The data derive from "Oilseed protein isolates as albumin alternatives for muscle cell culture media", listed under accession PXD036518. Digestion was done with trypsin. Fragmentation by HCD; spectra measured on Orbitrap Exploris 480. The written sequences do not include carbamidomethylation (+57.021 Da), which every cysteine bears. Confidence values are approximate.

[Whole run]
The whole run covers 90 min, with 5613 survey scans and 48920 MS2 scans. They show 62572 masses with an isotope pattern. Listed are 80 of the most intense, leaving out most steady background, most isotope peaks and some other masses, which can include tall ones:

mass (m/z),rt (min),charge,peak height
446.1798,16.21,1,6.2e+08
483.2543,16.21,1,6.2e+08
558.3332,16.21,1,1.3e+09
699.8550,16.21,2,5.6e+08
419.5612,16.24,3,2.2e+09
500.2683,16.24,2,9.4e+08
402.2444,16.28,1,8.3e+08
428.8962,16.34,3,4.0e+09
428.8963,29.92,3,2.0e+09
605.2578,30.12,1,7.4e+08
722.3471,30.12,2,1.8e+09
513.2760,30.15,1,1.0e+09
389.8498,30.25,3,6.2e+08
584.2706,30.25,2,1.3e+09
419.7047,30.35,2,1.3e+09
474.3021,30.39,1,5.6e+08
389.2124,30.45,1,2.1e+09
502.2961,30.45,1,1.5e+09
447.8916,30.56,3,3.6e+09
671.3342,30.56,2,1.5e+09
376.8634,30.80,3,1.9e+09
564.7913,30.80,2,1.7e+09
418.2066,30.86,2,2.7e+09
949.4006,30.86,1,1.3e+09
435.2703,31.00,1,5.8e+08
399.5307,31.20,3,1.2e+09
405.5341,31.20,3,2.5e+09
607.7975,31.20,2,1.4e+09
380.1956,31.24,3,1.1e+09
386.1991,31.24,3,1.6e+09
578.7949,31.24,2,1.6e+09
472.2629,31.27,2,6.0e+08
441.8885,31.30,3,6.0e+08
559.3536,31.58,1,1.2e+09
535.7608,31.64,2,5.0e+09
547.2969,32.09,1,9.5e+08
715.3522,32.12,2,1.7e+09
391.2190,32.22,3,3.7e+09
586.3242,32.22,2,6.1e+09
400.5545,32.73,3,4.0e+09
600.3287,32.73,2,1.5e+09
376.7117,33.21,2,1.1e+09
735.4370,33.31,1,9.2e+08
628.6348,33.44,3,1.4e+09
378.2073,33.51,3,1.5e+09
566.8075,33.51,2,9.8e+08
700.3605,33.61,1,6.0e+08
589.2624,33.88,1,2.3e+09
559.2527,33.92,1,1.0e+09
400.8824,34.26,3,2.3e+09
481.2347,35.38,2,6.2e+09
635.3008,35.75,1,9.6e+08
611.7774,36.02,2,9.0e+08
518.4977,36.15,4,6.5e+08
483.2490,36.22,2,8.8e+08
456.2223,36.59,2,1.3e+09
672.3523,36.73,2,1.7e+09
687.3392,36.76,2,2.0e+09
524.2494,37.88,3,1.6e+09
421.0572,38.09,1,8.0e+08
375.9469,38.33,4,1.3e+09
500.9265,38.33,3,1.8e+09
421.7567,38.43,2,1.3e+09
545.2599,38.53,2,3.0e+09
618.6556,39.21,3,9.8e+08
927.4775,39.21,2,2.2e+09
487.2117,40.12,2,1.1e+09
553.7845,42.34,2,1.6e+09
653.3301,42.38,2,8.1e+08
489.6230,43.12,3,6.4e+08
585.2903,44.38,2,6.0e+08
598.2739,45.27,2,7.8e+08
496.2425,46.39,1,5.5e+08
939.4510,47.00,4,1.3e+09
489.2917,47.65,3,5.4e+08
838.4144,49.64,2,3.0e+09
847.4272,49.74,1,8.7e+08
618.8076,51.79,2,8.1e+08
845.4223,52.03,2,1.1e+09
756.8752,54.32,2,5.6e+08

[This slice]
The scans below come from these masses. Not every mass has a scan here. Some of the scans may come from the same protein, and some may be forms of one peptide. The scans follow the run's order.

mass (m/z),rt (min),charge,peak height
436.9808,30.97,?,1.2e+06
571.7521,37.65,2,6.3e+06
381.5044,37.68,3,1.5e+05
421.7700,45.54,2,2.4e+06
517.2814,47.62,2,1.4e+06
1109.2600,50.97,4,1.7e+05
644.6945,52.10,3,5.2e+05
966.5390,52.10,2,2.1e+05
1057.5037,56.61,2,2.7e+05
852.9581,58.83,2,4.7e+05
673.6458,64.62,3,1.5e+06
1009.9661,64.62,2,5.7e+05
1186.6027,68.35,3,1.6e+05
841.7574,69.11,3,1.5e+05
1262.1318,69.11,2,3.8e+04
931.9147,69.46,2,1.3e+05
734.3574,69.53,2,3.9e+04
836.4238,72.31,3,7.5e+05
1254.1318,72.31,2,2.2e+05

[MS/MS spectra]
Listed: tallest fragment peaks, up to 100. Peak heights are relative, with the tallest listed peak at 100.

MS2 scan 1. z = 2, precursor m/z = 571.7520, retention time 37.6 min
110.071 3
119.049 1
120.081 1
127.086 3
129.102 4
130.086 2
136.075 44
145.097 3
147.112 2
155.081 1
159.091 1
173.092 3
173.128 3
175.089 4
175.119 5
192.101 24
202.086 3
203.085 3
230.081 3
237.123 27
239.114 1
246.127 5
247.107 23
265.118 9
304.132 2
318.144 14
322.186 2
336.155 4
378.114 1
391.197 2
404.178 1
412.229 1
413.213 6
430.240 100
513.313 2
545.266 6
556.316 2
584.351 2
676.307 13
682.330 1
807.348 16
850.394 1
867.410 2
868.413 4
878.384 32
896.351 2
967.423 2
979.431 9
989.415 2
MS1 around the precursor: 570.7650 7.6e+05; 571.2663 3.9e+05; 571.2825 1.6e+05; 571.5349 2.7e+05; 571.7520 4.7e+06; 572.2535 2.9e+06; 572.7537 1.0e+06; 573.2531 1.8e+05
What each peak is:
175.119: y1 +R
430.240: y4 +PGT
545.266: y5 +D
676.307: y6 +M
807.348: y7 +M
404.178: y7++
878.384: y8 +A
979.431: y9 +T
265.118: b2 +YT
336.155: b3 +A
412.229: y4-H2O
413.213: y4-NH3
247.107: b2-H2O
318.144: b3-H2O
237.123: a2
127.086: internal-PG-CO
145.097: internal-TA-CO
155.081: internal-PG
173.092: internal-TA
175.089: internal-AM-CO
203.085: internal-AM
304.132: internal-TAM
378.114: internal-MMD
136.075: immonium Y
Plausible peptides: {"YTAMMDPGTR": "near certain, 99%"}

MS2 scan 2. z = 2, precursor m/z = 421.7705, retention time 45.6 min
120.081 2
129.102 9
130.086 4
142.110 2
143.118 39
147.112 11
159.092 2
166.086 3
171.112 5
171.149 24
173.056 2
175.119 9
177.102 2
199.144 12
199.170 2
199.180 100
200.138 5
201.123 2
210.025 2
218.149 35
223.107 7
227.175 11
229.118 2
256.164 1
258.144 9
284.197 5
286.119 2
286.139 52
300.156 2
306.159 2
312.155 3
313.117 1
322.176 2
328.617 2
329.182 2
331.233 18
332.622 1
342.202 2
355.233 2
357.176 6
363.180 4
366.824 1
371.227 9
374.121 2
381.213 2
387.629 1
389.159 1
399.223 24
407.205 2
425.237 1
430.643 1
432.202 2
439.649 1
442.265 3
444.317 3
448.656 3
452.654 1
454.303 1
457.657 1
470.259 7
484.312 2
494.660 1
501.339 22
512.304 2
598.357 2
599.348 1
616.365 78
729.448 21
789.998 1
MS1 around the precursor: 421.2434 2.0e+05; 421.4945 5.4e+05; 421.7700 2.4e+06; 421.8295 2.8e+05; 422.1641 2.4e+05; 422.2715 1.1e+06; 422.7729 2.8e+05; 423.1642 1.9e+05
What each peak is:
147.112: y1 +K
218.149: y2 +A
331.233: y3 +I
444.317: y4 +L
501.339: y5 +G
616.365: y6 +D
729.448: y7 +L
227.175: b2 +LL
342.202: b3 +D
399.223: b4 +G
512.304: b5 +L
129.102: y1-H2O
130.086: y1-NH3
200.138: y2-H2O
201.123: y2-NH3
484.312: y5-NH3
598.357: y6-H2O
381.213: b4-H2O
199.180: a2
371.227: a4
143.118: internal-GL-CO
171.112: internal-GL
173.056: internal-DG
229.118: internal-LD
284.197: internal-GLI
286.139: internal-LDG
355.233: internal-GLIA
Plausible peptides: {"LLDGLIAK": "toss-up, 50%", "LIDGLIAK": "toss-up, 50%"}
Mass alone cannot separate the I and L versions.

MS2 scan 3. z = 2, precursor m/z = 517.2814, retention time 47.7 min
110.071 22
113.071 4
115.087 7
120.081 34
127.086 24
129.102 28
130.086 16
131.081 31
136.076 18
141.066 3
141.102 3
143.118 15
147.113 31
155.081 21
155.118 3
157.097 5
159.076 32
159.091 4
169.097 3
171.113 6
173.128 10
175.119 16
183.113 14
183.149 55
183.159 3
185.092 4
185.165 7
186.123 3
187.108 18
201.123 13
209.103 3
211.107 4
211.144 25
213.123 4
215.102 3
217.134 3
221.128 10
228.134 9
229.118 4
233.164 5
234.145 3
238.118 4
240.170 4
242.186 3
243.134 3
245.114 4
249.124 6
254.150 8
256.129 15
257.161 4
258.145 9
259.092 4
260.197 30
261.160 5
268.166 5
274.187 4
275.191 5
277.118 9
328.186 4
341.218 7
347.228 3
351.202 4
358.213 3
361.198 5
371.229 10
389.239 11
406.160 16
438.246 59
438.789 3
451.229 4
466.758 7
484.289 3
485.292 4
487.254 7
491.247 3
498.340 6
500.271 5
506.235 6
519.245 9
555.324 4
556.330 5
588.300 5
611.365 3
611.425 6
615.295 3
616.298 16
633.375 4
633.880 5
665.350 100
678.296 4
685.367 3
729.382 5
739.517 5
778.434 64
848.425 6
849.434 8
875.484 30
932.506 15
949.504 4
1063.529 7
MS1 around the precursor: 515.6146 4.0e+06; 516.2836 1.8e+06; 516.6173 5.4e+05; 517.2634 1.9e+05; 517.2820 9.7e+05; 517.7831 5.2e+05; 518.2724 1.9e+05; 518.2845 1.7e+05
What each peak is:
147.113: y1 +K
260.197: y2 +L
389.239: y3 +E
665.350: y5 +FE
778.434: y6 +L
875.484: y7 +P
438.246: y7++
932.506: y8 +G
466.758: y8++
159.076: b2 +TG
256.129: b3 +P
129.102: y1-H2O
130.086: y1-NH3
242.186: y2-H2O
371.229: y3-H2O
500.271: y4-H2O
141.066: b2-H2O
238.118: b3-H2O
351.202: b4-H2O
131.081: a2
228.134: a3
127.086: internal-GP-CO
155.081: internal-GP
183.149: internal-PL-CO
211.144: internal-PL
233.164: internal-LF-CO
243.134: internal-EL
249.124: internal-FE-CO
259.092: internal-EE
261.160: internal-LF
268.166: internal-GPL
277.118: internal-FE
358.213: internal-PLF
406.160: internal-FEE
487.254: internal-PLFE
519.245: internal-LFEE
616.298: internal-PLFEE
729.382: internal-PLFEEL
120.081: immonium F
Plausible peptides: {"TGPLFEELK": "near certain, 99%"}

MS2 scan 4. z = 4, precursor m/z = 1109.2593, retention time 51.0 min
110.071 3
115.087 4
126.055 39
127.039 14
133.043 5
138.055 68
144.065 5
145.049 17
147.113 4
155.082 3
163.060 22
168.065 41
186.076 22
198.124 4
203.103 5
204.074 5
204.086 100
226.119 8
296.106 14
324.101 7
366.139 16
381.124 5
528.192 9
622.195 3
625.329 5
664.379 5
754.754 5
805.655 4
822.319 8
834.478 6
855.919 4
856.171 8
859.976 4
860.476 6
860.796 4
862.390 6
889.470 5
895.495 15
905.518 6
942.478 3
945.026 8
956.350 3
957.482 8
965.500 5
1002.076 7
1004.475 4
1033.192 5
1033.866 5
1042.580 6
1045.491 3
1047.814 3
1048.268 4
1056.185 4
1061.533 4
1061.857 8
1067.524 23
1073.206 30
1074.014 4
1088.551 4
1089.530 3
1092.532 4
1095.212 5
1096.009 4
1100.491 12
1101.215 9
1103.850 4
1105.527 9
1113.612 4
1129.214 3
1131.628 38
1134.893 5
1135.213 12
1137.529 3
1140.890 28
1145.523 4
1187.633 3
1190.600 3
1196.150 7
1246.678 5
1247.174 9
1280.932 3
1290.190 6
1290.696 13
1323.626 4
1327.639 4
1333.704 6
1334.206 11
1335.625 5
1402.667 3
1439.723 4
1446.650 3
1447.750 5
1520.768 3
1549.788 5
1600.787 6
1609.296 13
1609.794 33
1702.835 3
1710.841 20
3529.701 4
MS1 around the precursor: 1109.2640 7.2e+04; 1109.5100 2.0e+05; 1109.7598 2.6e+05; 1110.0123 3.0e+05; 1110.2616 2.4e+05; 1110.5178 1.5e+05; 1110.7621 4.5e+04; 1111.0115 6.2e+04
What each peak is:
664.379: y5
834.478: y7 +AV
905.518: y8 +A
1042.580: y9 +H
1113.612: y10 +A
859.976: y15++
895.495: y16++ +A
945.026: y17++ +V
1131.628: y20++ +PYI
754.754: y20+++
1196.150: y21++ +E
1246.678: y22++ +T
1290.190: y23++ +S
1333.704: y24++ +S
889.470: y24+++
1447.750: y27++ +GGN
965.500: y27+++
324.101: b2 +CY
381.124: b3 +G
956.350: b9
1187.633: y21-NH3++
1520.768: y28-NH3++
622.195: b6-NH3
133.043: a1
296.106: a2
138.055: HexNAc fragment
144.065: HexNAc fragment
168.065: HexNAc-2H2O
186.076: HexNAc-H2O
204.086: HexNAc
366.139: HexHexNAc
528.192: Hex2HexNAc
855.919: Y1++++
1073.206: Y0+++
1140.890: Y1+++
1609.296: Y0++
1710.841: Y1++
110.071: immonium H
856.171: Y1++++ 13C
860.476: y15++ 13C
1247.174: y22++ 13C
1290.696: y23++ 13C
1334.206: y24++ 13C
1609.794: Y0++ 13C
Plausible peptides: {"CYGGN[Glycan:HexNAc2Hex5]SSTEPYIVAHNQLLAHAAVVNLYR": "very likely, 90%"}

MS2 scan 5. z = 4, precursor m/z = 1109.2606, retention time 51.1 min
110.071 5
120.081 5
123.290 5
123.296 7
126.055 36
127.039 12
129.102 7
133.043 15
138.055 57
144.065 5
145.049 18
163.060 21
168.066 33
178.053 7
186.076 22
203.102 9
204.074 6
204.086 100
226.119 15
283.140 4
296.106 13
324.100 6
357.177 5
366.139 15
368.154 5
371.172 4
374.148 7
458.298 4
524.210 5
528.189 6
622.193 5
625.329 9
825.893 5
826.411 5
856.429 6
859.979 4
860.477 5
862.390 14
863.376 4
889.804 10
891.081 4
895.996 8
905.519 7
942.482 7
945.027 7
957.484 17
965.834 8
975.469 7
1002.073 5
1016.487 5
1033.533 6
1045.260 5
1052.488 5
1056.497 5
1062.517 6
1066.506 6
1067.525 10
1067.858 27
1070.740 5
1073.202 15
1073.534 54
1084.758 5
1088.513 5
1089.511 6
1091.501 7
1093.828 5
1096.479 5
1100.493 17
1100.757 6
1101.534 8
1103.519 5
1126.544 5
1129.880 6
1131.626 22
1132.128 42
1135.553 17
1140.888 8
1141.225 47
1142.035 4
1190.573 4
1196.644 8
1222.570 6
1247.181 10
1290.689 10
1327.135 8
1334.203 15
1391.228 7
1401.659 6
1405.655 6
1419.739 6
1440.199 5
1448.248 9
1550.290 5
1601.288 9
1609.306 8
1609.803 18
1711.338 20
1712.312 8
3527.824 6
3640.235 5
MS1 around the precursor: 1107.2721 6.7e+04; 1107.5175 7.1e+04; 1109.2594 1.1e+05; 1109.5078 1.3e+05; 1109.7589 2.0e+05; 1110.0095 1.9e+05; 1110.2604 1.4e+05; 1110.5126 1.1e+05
What each peak is:
905.519: y8
859.979: y15++
945.027: y17++ +VA
1131.626: y20++ +PYI
860.477: y23+++ +STE
324.100: b2 +CY
1088.513: b20++
1327.135: b25++
622.193: b6-NH3
133.043: a1
296.106: a2
138.055: HexNAc fragment
144.065: HexNAc fragment
168.066: HexNAc-2H2O
186.076: HexNAc-H2O
204.086: HexNAc
366.139: HexHexNAc
528.189: Hex2HexNAc
1073.202: Y0+++
1140.888: Y1+++
1609.306: Y0++
110.071: immonium H
1073.534: Y0+++ 13C
1132.128: y20++ 13C
1609.803: Y0++ 13C
Plausible peptides: {"CYGGN[Glycan:HexNAc2Hex5]SSTEPYIVAHNQLLAHAAVVNLYR": "very likely, 90%"}

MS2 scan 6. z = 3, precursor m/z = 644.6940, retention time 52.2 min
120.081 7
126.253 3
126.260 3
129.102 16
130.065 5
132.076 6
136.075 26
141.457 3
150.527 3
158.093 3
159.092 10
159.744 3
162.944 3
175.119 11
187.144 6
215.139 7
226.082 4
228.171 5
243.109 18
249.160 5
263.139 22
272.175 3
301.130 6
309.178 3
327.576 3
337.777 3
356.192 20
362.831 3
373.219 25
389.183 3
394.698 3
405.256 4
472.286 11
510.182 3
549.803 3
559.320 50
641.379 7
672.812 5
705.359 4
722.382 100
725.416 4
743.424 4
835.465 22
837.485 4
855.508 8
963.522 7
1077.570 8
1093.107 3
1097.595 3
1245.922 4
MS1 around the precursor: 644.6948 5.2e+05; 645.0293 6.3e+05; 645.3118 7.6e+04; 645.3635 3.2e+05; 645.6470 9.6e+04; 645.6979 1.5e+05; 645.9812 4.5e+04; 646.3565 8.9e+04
What each peak is:
175.119: y1 +R
373.219: y3 +PT
472.286: y4 +V
559.320: y5 +S
722.382: y6 +Y
835.465: y7 +L
963.522: y8 +Q
1077.570: y9 +N
228.171: b2 +VK
641.379: b5 +NWL
855.508: b7 +TI
1097.595: b9 +NQ
158.093: y1-NH3
356.192: y3-NH3
705.359: y6-NH3
187.144: internal-LT-CO
215.139: internal-LT
243.109: internal-NQ
301.130: internal-NW
136.075: immonium Y
159.092: immonium W
Plausible peptides: {"VKNWLTINQLYSVPTR": "near certain, 99%"}

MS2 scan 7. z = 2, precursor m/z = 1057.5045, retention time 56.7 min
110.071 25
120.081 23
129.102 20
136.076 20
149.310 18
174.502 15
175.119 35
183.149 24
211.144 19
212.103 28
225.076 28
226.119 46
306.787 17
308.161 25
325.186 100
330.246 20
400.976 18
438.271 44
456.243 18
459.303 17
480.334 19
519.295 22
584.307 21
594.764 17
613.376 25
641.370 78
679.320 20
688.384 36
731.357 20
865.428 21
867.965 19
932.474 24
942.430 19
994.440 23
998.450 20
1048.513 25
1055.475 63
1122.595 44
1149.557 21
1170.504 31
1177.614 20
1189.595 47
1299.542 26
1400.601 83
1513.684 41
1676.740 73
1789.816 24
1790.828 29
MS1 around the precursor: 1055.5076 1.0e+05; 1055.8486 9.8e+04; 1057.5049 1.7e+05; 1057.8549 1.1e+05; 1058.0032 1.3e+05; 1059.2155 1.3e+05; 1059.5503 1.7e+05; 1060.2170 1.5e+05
What each peak is:
175.119: y1 +R
998.450: y9
1055.475: y10 +G
1170.504: y11 +N[Deamidated]
1299.542: y12 +E
1400.601: y13 +T
1513.684: y14 +I
1676.740: y15 +Y
1789.816: y16 +I
212.103: b2 +NP
325.186: b3 +L
438.271: b4 +I
308.161: b3-NH3
584.307: b5-NH3
183.149: internal-PL-CO
211.144: internal-PL
120.081: immonium F
136.076: immonium Y
1790.828: y16 13C
Plausible peptides: {"NPLIYITEN[Deamidated]GFSTSGDQTR": "near certain, 99%"}

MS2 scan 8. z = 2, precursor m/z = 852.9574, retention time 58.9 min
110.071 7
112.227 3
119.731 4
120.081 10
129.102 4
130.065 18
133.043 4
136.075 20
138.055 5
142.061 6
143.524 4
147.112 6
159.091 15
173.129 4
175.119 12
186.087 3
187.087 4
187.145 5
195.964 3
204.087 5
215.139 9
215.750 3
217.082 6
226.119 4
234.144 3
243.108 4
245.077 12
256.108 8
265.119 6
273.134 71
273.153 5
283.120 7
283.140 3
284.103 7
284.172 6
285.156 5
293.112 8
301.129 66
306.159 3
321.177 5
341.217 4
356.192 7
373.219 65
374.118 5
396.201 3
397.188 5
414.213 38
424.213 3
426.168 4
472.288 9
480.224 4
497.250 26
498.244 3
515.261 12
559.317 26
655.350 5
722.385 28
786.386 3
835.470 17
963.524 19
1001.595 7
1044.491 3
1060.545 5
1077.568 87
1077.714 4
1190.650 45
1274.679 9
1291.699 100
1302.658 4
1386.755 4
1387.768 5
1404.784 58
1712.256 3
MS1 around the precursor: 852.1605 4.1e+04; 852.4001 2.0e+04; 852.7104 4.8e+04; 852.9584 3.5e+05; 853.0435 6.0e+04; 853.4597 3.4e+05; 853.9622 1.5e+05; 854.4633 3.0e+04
Relative to scan 6, this peptide measures about 227.16 Da lighter. The peaks in common include that scan's y1, y3, y4, y5, y6, y7, y8 and y9. Shifted by that mass: that scan's b5 to 414.213 (b3 here).
What each peak is:
175.119: y1 +R
373.219: y3 +PT
472.288: y4 +V
559.317: y5 +S
722.385: y6 +Y
835.470: y7 +L
963.524: y8 +Q
1077.568: y9 +N
1190.650: y10 +I
1291.699: y11 +T
1404.784: y12 +L
301.129: b2 +NW
414.213: b3 +L
515.261: b4 +T
356.192: y3-NH3
1060.545: y9-NH3
1274.679: y11-NH3
1387.768: y12-NH3
283.120: b2-H2O
284.103: b2-NH3
396.201: b3-H2O
397.188: b3-NH3
497.250: b4-H2O
273.134: a2
187.145: internal-LT-CO
215.139: internal-LT
243.108: internal-NQ
136.075: immonium Y
159.091: immonium W
Plausible peptides: {"NWLTINQLYSVPTR": "near certain, 99%"}

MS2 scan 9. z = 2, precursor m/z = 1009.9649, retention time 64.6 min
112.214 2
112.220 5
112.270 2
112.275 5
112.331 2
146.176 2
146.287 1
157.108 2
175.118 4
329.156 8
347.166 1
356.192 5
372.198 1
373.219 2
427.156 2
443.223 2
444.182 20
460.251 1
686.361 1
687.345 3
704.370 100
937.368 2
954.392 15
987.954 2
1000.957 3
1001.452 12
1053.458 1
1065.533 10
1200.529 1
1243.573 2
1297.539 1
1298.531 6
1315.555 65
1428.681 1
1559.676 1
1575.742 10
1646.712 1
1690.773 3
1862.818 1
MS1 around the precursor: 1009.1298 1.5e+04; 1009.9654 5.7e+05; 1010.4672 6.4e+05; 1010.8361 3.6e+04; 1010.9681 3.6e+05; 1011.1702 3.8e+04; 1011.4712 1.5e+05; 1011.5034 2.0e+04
What each peak is:
175.118: y1 +R
373.219: y3 +PT
460.251: y4 +S
704.370: y6 +PF
1065.533: y9 +VFD
1428.681: y12 +FTD
1575.742: y13 +F
1690.773: y14 +D
1862.818: y16 +GD
329.156: b3 +RGD
444.182: b4 +D
954.392: b8
1053.458: b9 +V
1200.529: b10 +F
1315.555: b11 +D
1559.676: b13 +PF
1646.712: b14 +S
157.108: y1-H2O
356.192: y3-NH3
443.223: y4-NH3
686.361: y6-H2O
687.345: y6-NH3
427.156: b4-NH3
937.368: b8-NH3
1297.539: b11-H2O
1298.531: b11-NH3
1000.957: precursor-H2O++
1001.452: precursor-NH3++
Plausible peptides: {"RGDDFFTDVFDPFSPTR": "near certain, 99%"}

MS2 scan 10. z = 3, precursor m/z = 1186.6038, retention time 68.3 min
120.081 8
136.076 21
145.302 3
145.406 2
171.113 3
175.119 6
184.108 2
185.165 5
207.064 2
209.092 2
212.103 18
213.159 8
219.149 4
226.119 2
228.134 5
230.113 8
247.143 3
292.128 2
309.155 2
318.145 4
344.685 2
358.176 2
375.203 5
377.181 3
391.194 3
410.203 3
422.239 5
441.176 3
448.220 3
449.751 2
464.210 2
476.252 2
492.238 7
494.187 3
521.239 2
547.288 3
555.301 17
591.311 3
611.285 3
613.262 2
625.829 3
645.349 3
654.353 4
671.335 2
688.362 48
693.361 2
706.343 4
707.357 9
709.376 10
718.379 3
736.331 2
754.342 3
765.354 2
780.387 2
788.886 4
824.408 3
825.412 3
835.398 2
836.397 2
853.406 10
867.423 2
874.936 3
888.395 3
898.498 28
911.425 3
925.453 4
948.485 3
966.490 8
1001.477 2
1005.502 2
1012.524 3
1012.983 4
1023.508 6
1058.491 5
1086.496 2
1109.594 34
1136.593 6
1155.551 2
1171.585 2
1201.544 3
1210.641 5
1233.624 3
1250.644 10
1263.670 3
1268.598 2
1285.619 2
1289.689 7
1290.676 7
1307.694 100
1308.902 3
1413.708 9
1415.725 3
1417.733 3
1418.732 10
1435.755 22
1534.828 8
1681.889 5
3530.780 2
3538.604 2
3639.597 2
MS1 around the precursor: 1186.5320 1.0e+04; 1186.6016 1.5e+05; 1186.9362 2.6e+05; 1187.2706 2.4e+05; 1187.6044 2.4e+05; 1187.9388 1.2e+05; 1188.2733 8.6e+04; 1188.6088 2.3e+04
What each peak is:
175.119: y1 +R
391.194: y3 +SE
492.238: y4 +T
688.362: y6 +PV
344.685: y6++
898.498: y8 +PL
449.751: y8++
1012.524: y9 +N
1109.594: y10 +P
555.301: y10++
1210.641: y11 +T
1307.694: y12 +P
654.353: y12++
1435.755: y13 +Q
718.379: y13++
1534.828: y14 +V
1681.889: y15 +F
213.159: b2 +LV
591.311: b6
706.343: b7 +D
853.406: b8 +F
966.490: b9 +L
1023.508: b10 +G
1136.593: b11 +L
1250.644: b12 +N
1413.708: b13 +Y
671.335: y6-NH3
1289.689: y12-H2O
1290.676: y12-NH3
645.349: y12-H2O++
1417.733: y13-H2O
1418.732: y13-NH3
709.376: y13-H2O++
835.398: b8-H2O
948.485: b9-H2O
1005.502: b10-H2O
1233.624: b12-NH3
185.165: a2
825.412: a8
171.113: internal-VA
184.108: internal-PN-CO
212.103: internal-PN
219.149: internal-FV-CO
226.119: internal-QP
228.134: internal-LN
230.113: internal-TQ
247.143: internal-FV
309.155: internal-PNP
375.203: internal-QFV
377.181: internal-TQF
410.203: internal-PTPN
422.239: internal-PNPL
441.176: internal-NYY
448.220: internal-GLNY
464.210: internal-YATQ
476.252: internal-TQFV
120.081: immonium F
136.076: immonium Y
Plausible peptides: {"LVAGSYDFLGLNYYATQFVQPTPNPLPVTSER": "near certain, 99%"}

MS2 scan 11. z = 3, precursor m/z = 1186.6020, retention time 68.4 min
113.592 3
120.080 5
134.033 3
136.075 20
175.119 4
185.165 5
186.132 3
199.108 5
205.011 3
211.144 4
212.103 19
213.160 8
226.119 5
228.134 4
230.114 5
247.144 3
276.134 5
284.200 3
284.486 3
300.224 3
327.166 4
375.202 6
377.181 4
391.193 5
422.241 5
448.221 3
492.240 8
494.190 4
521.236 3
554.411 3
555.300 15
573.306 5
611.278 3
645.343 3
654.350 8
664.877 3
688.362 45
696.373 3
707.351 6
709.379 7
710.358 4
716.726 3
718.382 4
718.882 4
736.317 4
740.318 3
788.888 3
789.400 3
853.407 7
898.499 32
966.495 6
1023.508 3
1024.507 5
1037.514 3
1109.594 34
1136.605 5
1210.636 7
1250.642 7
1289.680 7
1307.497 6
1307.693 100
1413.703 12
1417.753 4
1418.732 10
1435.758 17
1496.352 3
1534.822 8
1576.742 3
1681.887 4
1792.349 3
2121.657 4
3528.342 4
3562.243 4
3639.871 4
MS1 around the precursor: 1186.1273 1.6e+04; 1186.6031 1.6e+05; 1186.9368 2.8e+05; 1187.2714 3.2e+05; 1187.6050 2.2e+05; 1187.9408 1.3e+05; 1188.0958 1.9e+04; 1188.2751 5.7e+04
Same precursor as scan 10 and at about the same time. Recurring here: that scan's y10++, y11, y12, y12++, y13, y13++, y14 and y15.
What each peak is:
175.119: y1 +R
391.193: y3 +SE
492.240: y4 +T
688.362: y6 +PV
898.499: y8 +PL
1109.594: y10 +PN
555.300: y10++
1210.636: y11 +T
1307.693: y12 +P
654.350: y12++
1435.758: y13 +Q
718.382: y13++
1534.822: y14 +V
1681.887: y15 +F
213.160: b2 +LV
284.200: b3 +A
853.407: b8
966.495: b9 +L
1023.508: b10 +G
1136.605: b11 +L
1250.642: b12 +N
1413.703: b13 +Y
1289.680: y12-H2O
645.343: y12-H2O++
1417.753: y13-H2O
1418.732: y13-NH3
709.379: y13-H2O++
573.306: b6-H2O
185.165: a2
199.108: internal-PT
211.144: internal-PL
212.103: internal-PN
226.119: internal-QP
228.134: internal-LN
230.114: internal-TQ
247.144: internal-FV
276.134: internal-QF
327.166: internal-QPT
375.202: internal-QFV
377.181: internal-TQF
422.241: internal-PNPL
448.221: internal-GLNY
120.080: immonium F
136.075: immonium Y
718.882: y13++ 13C
Plausible peptides: {"LVAGSYDFLGLNYYATQFVQPTPNPLPVTSER": "near certain, 99%"}

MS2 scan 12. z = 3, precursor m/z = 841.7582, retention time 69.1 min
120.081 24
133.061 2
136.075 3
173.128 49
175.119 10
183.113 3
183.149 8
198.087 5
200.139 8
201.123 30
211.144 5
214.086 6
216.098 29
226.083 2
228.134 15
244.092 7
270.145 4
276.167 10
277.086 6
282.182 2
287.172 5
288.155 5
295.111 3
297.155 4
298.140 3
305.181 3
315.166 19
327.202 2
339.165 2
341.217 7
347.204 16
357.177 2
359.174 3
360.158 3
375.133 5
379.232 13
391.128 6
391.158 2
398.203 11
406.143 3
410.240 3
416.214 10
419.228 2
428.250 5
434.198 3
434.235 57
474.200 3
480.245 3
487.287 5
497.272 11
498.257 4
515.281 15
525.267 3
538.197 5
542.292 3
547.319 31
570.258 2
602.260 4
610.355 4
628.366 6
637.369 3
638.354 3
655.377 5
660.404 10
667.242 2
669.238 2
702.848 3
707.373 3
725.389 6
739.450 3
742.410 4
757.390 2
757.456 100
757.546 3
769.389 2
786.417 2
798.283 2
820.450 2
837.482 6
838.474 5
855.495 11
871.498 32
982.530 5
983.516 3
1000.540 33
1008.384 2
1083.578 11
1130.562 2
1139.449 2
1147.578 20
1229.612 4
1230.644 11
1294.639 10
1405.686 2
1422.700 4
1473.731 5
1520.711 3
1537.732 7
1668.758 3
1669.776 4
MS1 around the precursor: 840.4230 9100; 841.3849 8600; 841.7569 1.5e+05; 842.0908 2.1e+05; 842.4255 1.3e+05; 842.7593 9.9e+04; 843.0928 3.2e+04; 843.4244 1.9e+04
What each peak is:
175.119: y1 +R
276.167: y2 +T
347.204: y3 +A
434.235: y4 +S
547.319: y5 +L
660.404: y6 +L
757.456: y7 +P
379.232: y7++
871.498: y8 +N
1000.540: y9 +E
1147.578: y10 +M[Oxidation]
1294.639: y11 +F
1422.700: y12 +Q
1537.732: y13 +D
1668.758: y14 +M
201.123: b2 +SI
288.155: b3 +S
416.214: b4 +Q
515.281: b5 +V
628.366: b6 +L
742.410: b7 +N
855.495: b8 +L
1229.612: b11 +MDQ
739.450: y7-H2O
982.530: y9-H2O
983.516: y9-NH3
1083.578: y10-CH4SO
1230.644: y11-CH4SO
1405.686: y12-NH3
702.848: y12-H2O++
1473.731: y13-CH4SO
1520.711: y13-NH3
183.113: b2-H2O
270.145: b3-H2O
398.203: b4-H2O
497.272: b5-H2O
498.257: b5-NH3
610.355: b6-H2O
725.389: b7-NH3
837.482: b8-H2O
838.474: b8-NH3
173.128: a2
487.287: a5
183.149: internal-PL-CO
198.087: internal-SQ-H2O
200.139: internal-QV-CO
211.144: internal-PL
216.098: internal-SQ
228.134: internal-QV
244.092: internal-DQ
277.086: internal-M[Oxidation]E
295.111: internal-FM[Oxidation]
297.155: internal-SQV-H2O
315.166: internal-SQV
327.202: internal-VLN
341.217: internal-QVL
359.174: internal-NLM
360.158: internal-LMD
375.133: internal-MDQ
391.128: internal-M[Oxidation]EN
391.158: internal-DQF
428.250: internal-ISQV
474.200: internal-NLMD
538.197: internal-DQFM[Oxidation]
120.081: immonium F
1669.776: y14 13C
Plausible peptides: {"SISQVLNLMDQFM[Oxidation]ENPLLSATR": "near certain, 99%"}

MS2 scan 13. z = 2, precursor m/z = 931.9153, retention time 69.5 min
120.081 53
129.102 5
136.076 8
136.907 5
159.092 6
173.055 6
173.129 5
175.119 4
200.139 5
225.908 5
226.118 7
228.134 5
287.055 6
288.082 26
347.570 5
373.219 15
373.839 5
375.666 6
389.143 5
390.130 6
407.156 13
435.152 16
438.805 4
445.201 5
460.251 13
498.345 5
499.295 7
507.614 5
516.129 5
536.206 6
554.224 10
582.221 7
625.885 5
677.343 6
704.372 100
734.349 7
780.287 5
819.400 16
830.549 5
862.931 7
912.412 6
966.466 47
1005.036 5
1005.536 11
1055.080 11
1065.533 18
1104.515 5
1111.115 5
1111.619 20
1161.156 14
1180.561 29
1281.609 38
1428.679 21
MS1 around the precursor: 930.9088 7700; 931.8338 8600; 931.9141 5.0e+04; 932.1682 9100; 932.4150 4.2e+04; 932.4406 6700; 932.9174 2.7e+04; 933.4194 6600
Against scan 9, the neutral mass is about 156.10 Da lighter. Recurring here: that scan's y1, y3, y4, y6, y9 and y12. Shifted by that mass: that scan's b3 to 173.055 (b2 here), b4 to 288.082 (b3 here).
What each peak is:
175.119: y1 +R
373.219: y3 +PT
460.251: y4 +S
704.372: y6 +PF
819.400: y7 +D
966.466: y8 +F
1065.533: y9 +V
1180.561: y10 +D
1281.609: y11 +T
1428.679: y12 +F
173.055: b2 +GD
288.082: b3 +D
435.152: b4 +F
582.221: b5 +F
780.287: b7-H2O
407.156: a4
554.224: a5
120.081: immonium F
Plausible peptides: {"GDDFFTDVFDPFSPTR": "near certain, 99%"}

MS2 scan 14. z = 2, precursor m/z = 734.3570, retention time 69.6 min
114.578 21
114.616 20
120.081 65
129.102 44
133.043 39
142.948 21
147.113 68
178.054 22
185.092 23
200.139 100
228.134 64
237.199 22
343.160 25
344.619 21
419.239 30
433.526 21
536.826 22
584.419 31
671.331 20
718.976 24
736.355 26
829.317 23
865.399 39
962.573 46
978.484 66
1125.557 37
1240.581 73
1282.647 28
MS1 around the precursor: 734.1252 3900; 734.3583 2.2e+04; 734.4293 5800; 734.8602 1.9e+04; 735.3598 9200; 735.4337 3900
What each peak is:
419.239: y3 +RPF
736.355: y5 +MW
865.399: y6 +E
978.484: y7 +L
1125.557: y8 +F
1240.581: y9 +D
228.134: b2 +NL
343.160: b3 +D
200.139: a2
120.081: immonium F
Plausible peptides: {"NLDFLEMWRPF": "near certain, 99%"}

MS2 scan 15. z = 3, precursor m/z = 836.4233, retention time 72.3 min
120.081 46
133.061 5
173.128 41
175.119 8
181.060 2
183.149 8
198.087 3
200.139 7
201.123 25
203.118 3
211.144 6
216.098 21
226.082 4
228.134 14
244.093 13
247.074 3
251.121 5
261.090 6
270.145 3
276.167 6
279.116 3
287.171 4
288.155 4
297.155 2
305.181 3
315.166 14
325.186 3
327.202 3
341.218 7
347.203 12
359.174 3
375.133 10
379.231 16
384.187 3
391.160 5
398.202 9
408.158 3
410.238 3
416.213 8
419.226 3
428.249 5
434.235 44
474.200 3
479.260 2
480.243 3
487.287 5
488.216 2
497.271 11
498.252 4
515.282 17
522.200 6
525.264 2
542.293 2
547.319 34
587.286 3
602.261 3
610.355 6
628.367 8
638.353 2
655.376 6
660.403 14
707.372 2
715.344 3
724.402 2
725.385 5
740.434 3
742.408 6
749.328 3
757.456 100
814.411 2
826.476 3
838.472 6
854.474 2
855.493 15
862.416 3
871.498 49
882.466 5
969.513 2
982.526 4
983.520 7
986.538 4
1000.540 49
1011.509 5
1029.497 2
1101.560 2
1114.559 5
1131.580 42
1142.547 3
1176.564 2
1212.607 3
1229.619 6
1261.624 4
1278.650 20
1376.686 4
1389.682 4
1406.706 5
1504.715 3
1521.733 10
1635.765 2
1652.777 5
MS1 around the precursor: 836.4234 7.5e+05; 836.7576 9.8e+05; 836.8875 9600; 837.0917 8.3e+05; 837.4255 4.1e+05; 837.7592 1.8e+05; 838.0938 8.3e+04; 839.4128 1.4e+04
Against scan 12, this peptide measures about 16.00 Da lighter. Recurring here: that scan's y3, y4, y5, y6, y7, y7++, y8 and y9. Moved by the same mass: scan 12's y10 to 1131.580, y11 to 1278.650, y12 to 1406.706, y13 to 1521.733, y14 to 1652.777.
What each peak is:
175.119: y1 +R
276.167: y2 +T
347.203: y3 +A
434.235: y4 +S
547.319: y5 +L
660.403: y6 +L
757.456: y7 +P
379.231: y7++
871.498: y8 +N
1000.540: y9 +E
1131.580: y10 +M
1278.650: y11 +F
1406.706: y12 +Q
1521.733: y13 +D
1652.777: y14 +M
201.123: b2 +SI
288.155: b3 +S
416.213: b4 +Q
515.282: b5 +V
628.367: b6 +L
742.408: b7 +N
855.493: b8 +L
986.538: b9 +M
1101.560: b10 +D
1229.619: b11 +Q
1376.686: b12 +F
740.434: y7-NH3
854.474: y8-NH3
982.526: y9-H2O
983.520: y9-NH3
1114.559: y10-NH3
1261.624: y11-NH3
1389.682: y12-NH3
1504.715: y13-NH3
270.145: b3-H2O
398.202: b4-H2O
497.271: b5-H2O
498.252: b5-NH3
610.355: b6-H2O
724.402: b7-H2O
725.385: b7-NH3
838.472: b8-NH3
969.513: b9-NH3
173.128: a2
487.287: a5
183.149: internal-PL-CO
198.087: internal-SQ-H2O
200.139: internal-QV-CO
211.144: internal-PL
216.098: internal-SQ
228.134: internal-QV
244.093: internal-DQ
247.074: internal-MD
251.121: internal-FM-CO
261.090: internal-ME
279.116: internal-FM
297.155: internal-SQV-H2O
315.166: internal-SQV
325.186: internal-NPL
327.202: internal-VLN
341.218: internal-QVL
359.174: internal-NLM
375.133: internal-MDQ
391.160: internal-DQF
408.158: internal-FME
428.249: internal-ISQV
474.200: internal-NLMD
488.216: internal-LMDQ
522.200: internal-MDQF
120.081: immonium F
Plausible peptides: {"SISQVLNLMDQFMENPLLSATR": "near certain, 99%"}

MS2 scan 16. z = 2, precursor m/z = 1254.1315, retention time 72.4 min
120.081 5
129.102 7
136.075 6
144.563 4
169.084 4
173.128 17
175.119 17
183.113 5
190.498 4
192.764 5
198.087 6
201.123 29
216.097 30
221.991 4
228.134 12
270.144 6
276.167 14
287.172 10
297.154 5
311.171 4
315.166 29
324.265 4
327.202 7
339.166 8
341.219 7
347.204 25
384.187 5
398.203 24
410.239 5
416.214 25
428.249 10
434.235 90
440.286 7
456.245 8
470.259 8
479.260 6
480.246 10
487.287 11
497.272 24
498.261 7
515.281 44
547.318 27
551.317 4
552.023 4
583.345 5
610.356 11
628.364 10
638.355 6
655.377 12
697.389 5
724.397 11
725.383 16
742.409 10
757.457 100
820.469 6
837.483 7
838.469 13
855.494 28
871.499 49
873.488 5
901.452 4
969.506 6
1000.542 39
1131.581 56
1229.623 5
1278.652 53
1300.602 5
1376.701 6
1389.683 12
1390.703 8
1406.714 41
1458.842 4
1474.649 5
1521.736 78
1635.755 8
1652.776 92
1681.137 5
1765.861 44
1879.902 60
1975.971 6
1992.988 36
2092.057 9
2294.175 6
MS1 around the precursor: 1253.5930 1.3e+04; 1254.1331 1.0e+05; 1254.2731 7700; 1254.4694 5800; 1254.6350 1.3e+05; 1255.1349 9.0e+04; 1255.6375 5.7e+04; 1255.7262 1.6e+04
Same neutral mass as scan 15, at another charge and at about the same time. Shared peaks include scan 15's y7, y8, y9, y10, y11, y12, y13 and y14.
What each peak is:
175.119: y1 +R
276.167: y2 +T
347.204: y3 +A
434.235: y4 +S
547.318: y5 +L
757.457: y7 +PL
871.499: y8 +N
1000.542: y9 +E
1131.581: y10 +M
1278.652: y11 +F
1406.714: y12 +Q
1521.736: y13 +D
1652.776: y14 +M
1765.861: y15 +L
1879.902: y16 +N
1992.988: y17 +L
2092.057: y18 +V
201.123: b2 +SI
416.214: b4 +SQ
515.281: b5 +V
628.364: b6 +L
742.409: b7 +N
855.494: b8 +L
1229.623: b11 +MDQ
1389.683: y12-NH3
1635.755: y14-NH3
1975.971: y17-NH3
183.113: b2-H2O
270.144: b3-H2O
398.203: b4-H2O
497.272: b5-H2O
498.261: b5-NH3
610.356: b6-H2O
724.397: b7-H2O
725.383: b7-NH3
837.483: b8-H2O
838.469: b8-NH3
969.506: b9-NH3
173.128: a2
487.287: a5
198.087: internal-SQ-H2O
216.097: internal-SQ
228.134: internal-QV
297.154: internal-SQV-H2O
315.166: internal-SQV
327.202: internal-VLN
341.219: internal-QVL
428.249: internal-ISQV
440.286: internal-VLNL
583.345: internal-PLLSAT
120.081: immonium F
Plausible peptides: {"SISQVLNLMDQFMENPLLSATR": "near certain, 99%"}

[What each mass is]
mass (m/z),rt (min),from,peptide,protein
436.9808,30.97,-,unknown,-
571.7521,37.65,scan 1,YTAMMDPGTR,thioglucosidase (A0ABQ8CH79)
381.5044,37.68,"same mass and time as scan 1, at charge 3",YTAMMDPGTR,thioglucosidase (A0ABQ8CH79)
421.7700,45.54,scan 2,LLDGLIAK (I or L uncertain),thioglucosidase (A0ABQ8CH79)
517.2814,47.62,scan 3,TGPLFEELK,thioglucosidase (A0ABQ8CH79)
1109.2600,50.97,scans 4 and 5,CYGGN[Glycan:HexNAc2Hex5]SSTEPYIVAHNQLLAHAAVVNLYR,thioglucosidase (A0ABQ8CH79)
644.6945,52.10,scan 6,VKNWLTINQLYSVPTR,thioglucosidase (A0ABQ8CH79)
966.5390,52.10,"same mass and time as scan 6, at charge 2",VKNWLTINQLYSVPTR,thioglucosidase (A0ABQ8CH79)
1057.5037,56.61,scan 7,NPLIYITEN[Deamidated]GFSTSGDQTR,thioglucosidase (A0ABQ8CH79)
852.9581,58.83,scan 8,NWLTINQLYSVPTR,thioglucosidase (A0ABQ8CH79)
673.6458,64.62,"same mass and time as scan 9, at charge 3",RGDDFFTDVFDPFSPTR,a variant or close relative of hypothetical protein (A0A816RB81)
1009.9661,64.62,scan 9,RGDDFFTDVFDPFSPTR,a variant or close relative of hypothetical protein (A0A816RB81)
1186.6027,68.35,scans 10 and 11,LVAGSYDFLGLNYYATQFVQPTPNPLPVTSER,a variant or close relative of thioglucosidase (A0ABQ8CH79)
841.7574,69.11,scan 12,SISQVLNLMDQFM[Oxidation]ENPLLSATR,a variant or close relative of hypothetical protein (A0A816RB81)
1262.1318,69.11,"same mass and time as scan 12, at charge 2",SISQVLNLMDQFM[Oxidation]ENPLLSATR,a variant or close relative of hypothetical protein (A0A816RB81)
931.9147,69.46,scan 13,GDDFFTDVFDPFSPTR,a variant or close relative of hypothetical protein (A0A816RB81)
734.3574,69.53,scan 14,NLDFLEMWRPF,UDP-arabinopyranose mutase (A0ABQ8ATC5)
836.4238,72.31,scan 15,SISQVLNLMDQFMENPLLSATR,a variant or close relative of hypothetical protein (A0A816RB81)
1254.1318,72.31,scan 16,SISQVLNLMDQFMENPLLSATR,a variant or close relative of hypothetical protein (A0A816RB81)

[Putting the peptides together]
- Scans 1, 2, 3, 4, 5, 6, 7, 8, 10 and 11: 8 peptides of thioglucosidase (HID58_030875, A0ABQ8CH79) or of its close relatives.
- Scans 9, 12, 13, 15 and 16: 3 peptides of hypothetical protein (DARMORV10_C01P20640.1, A0A816RB81) or of its close relatives.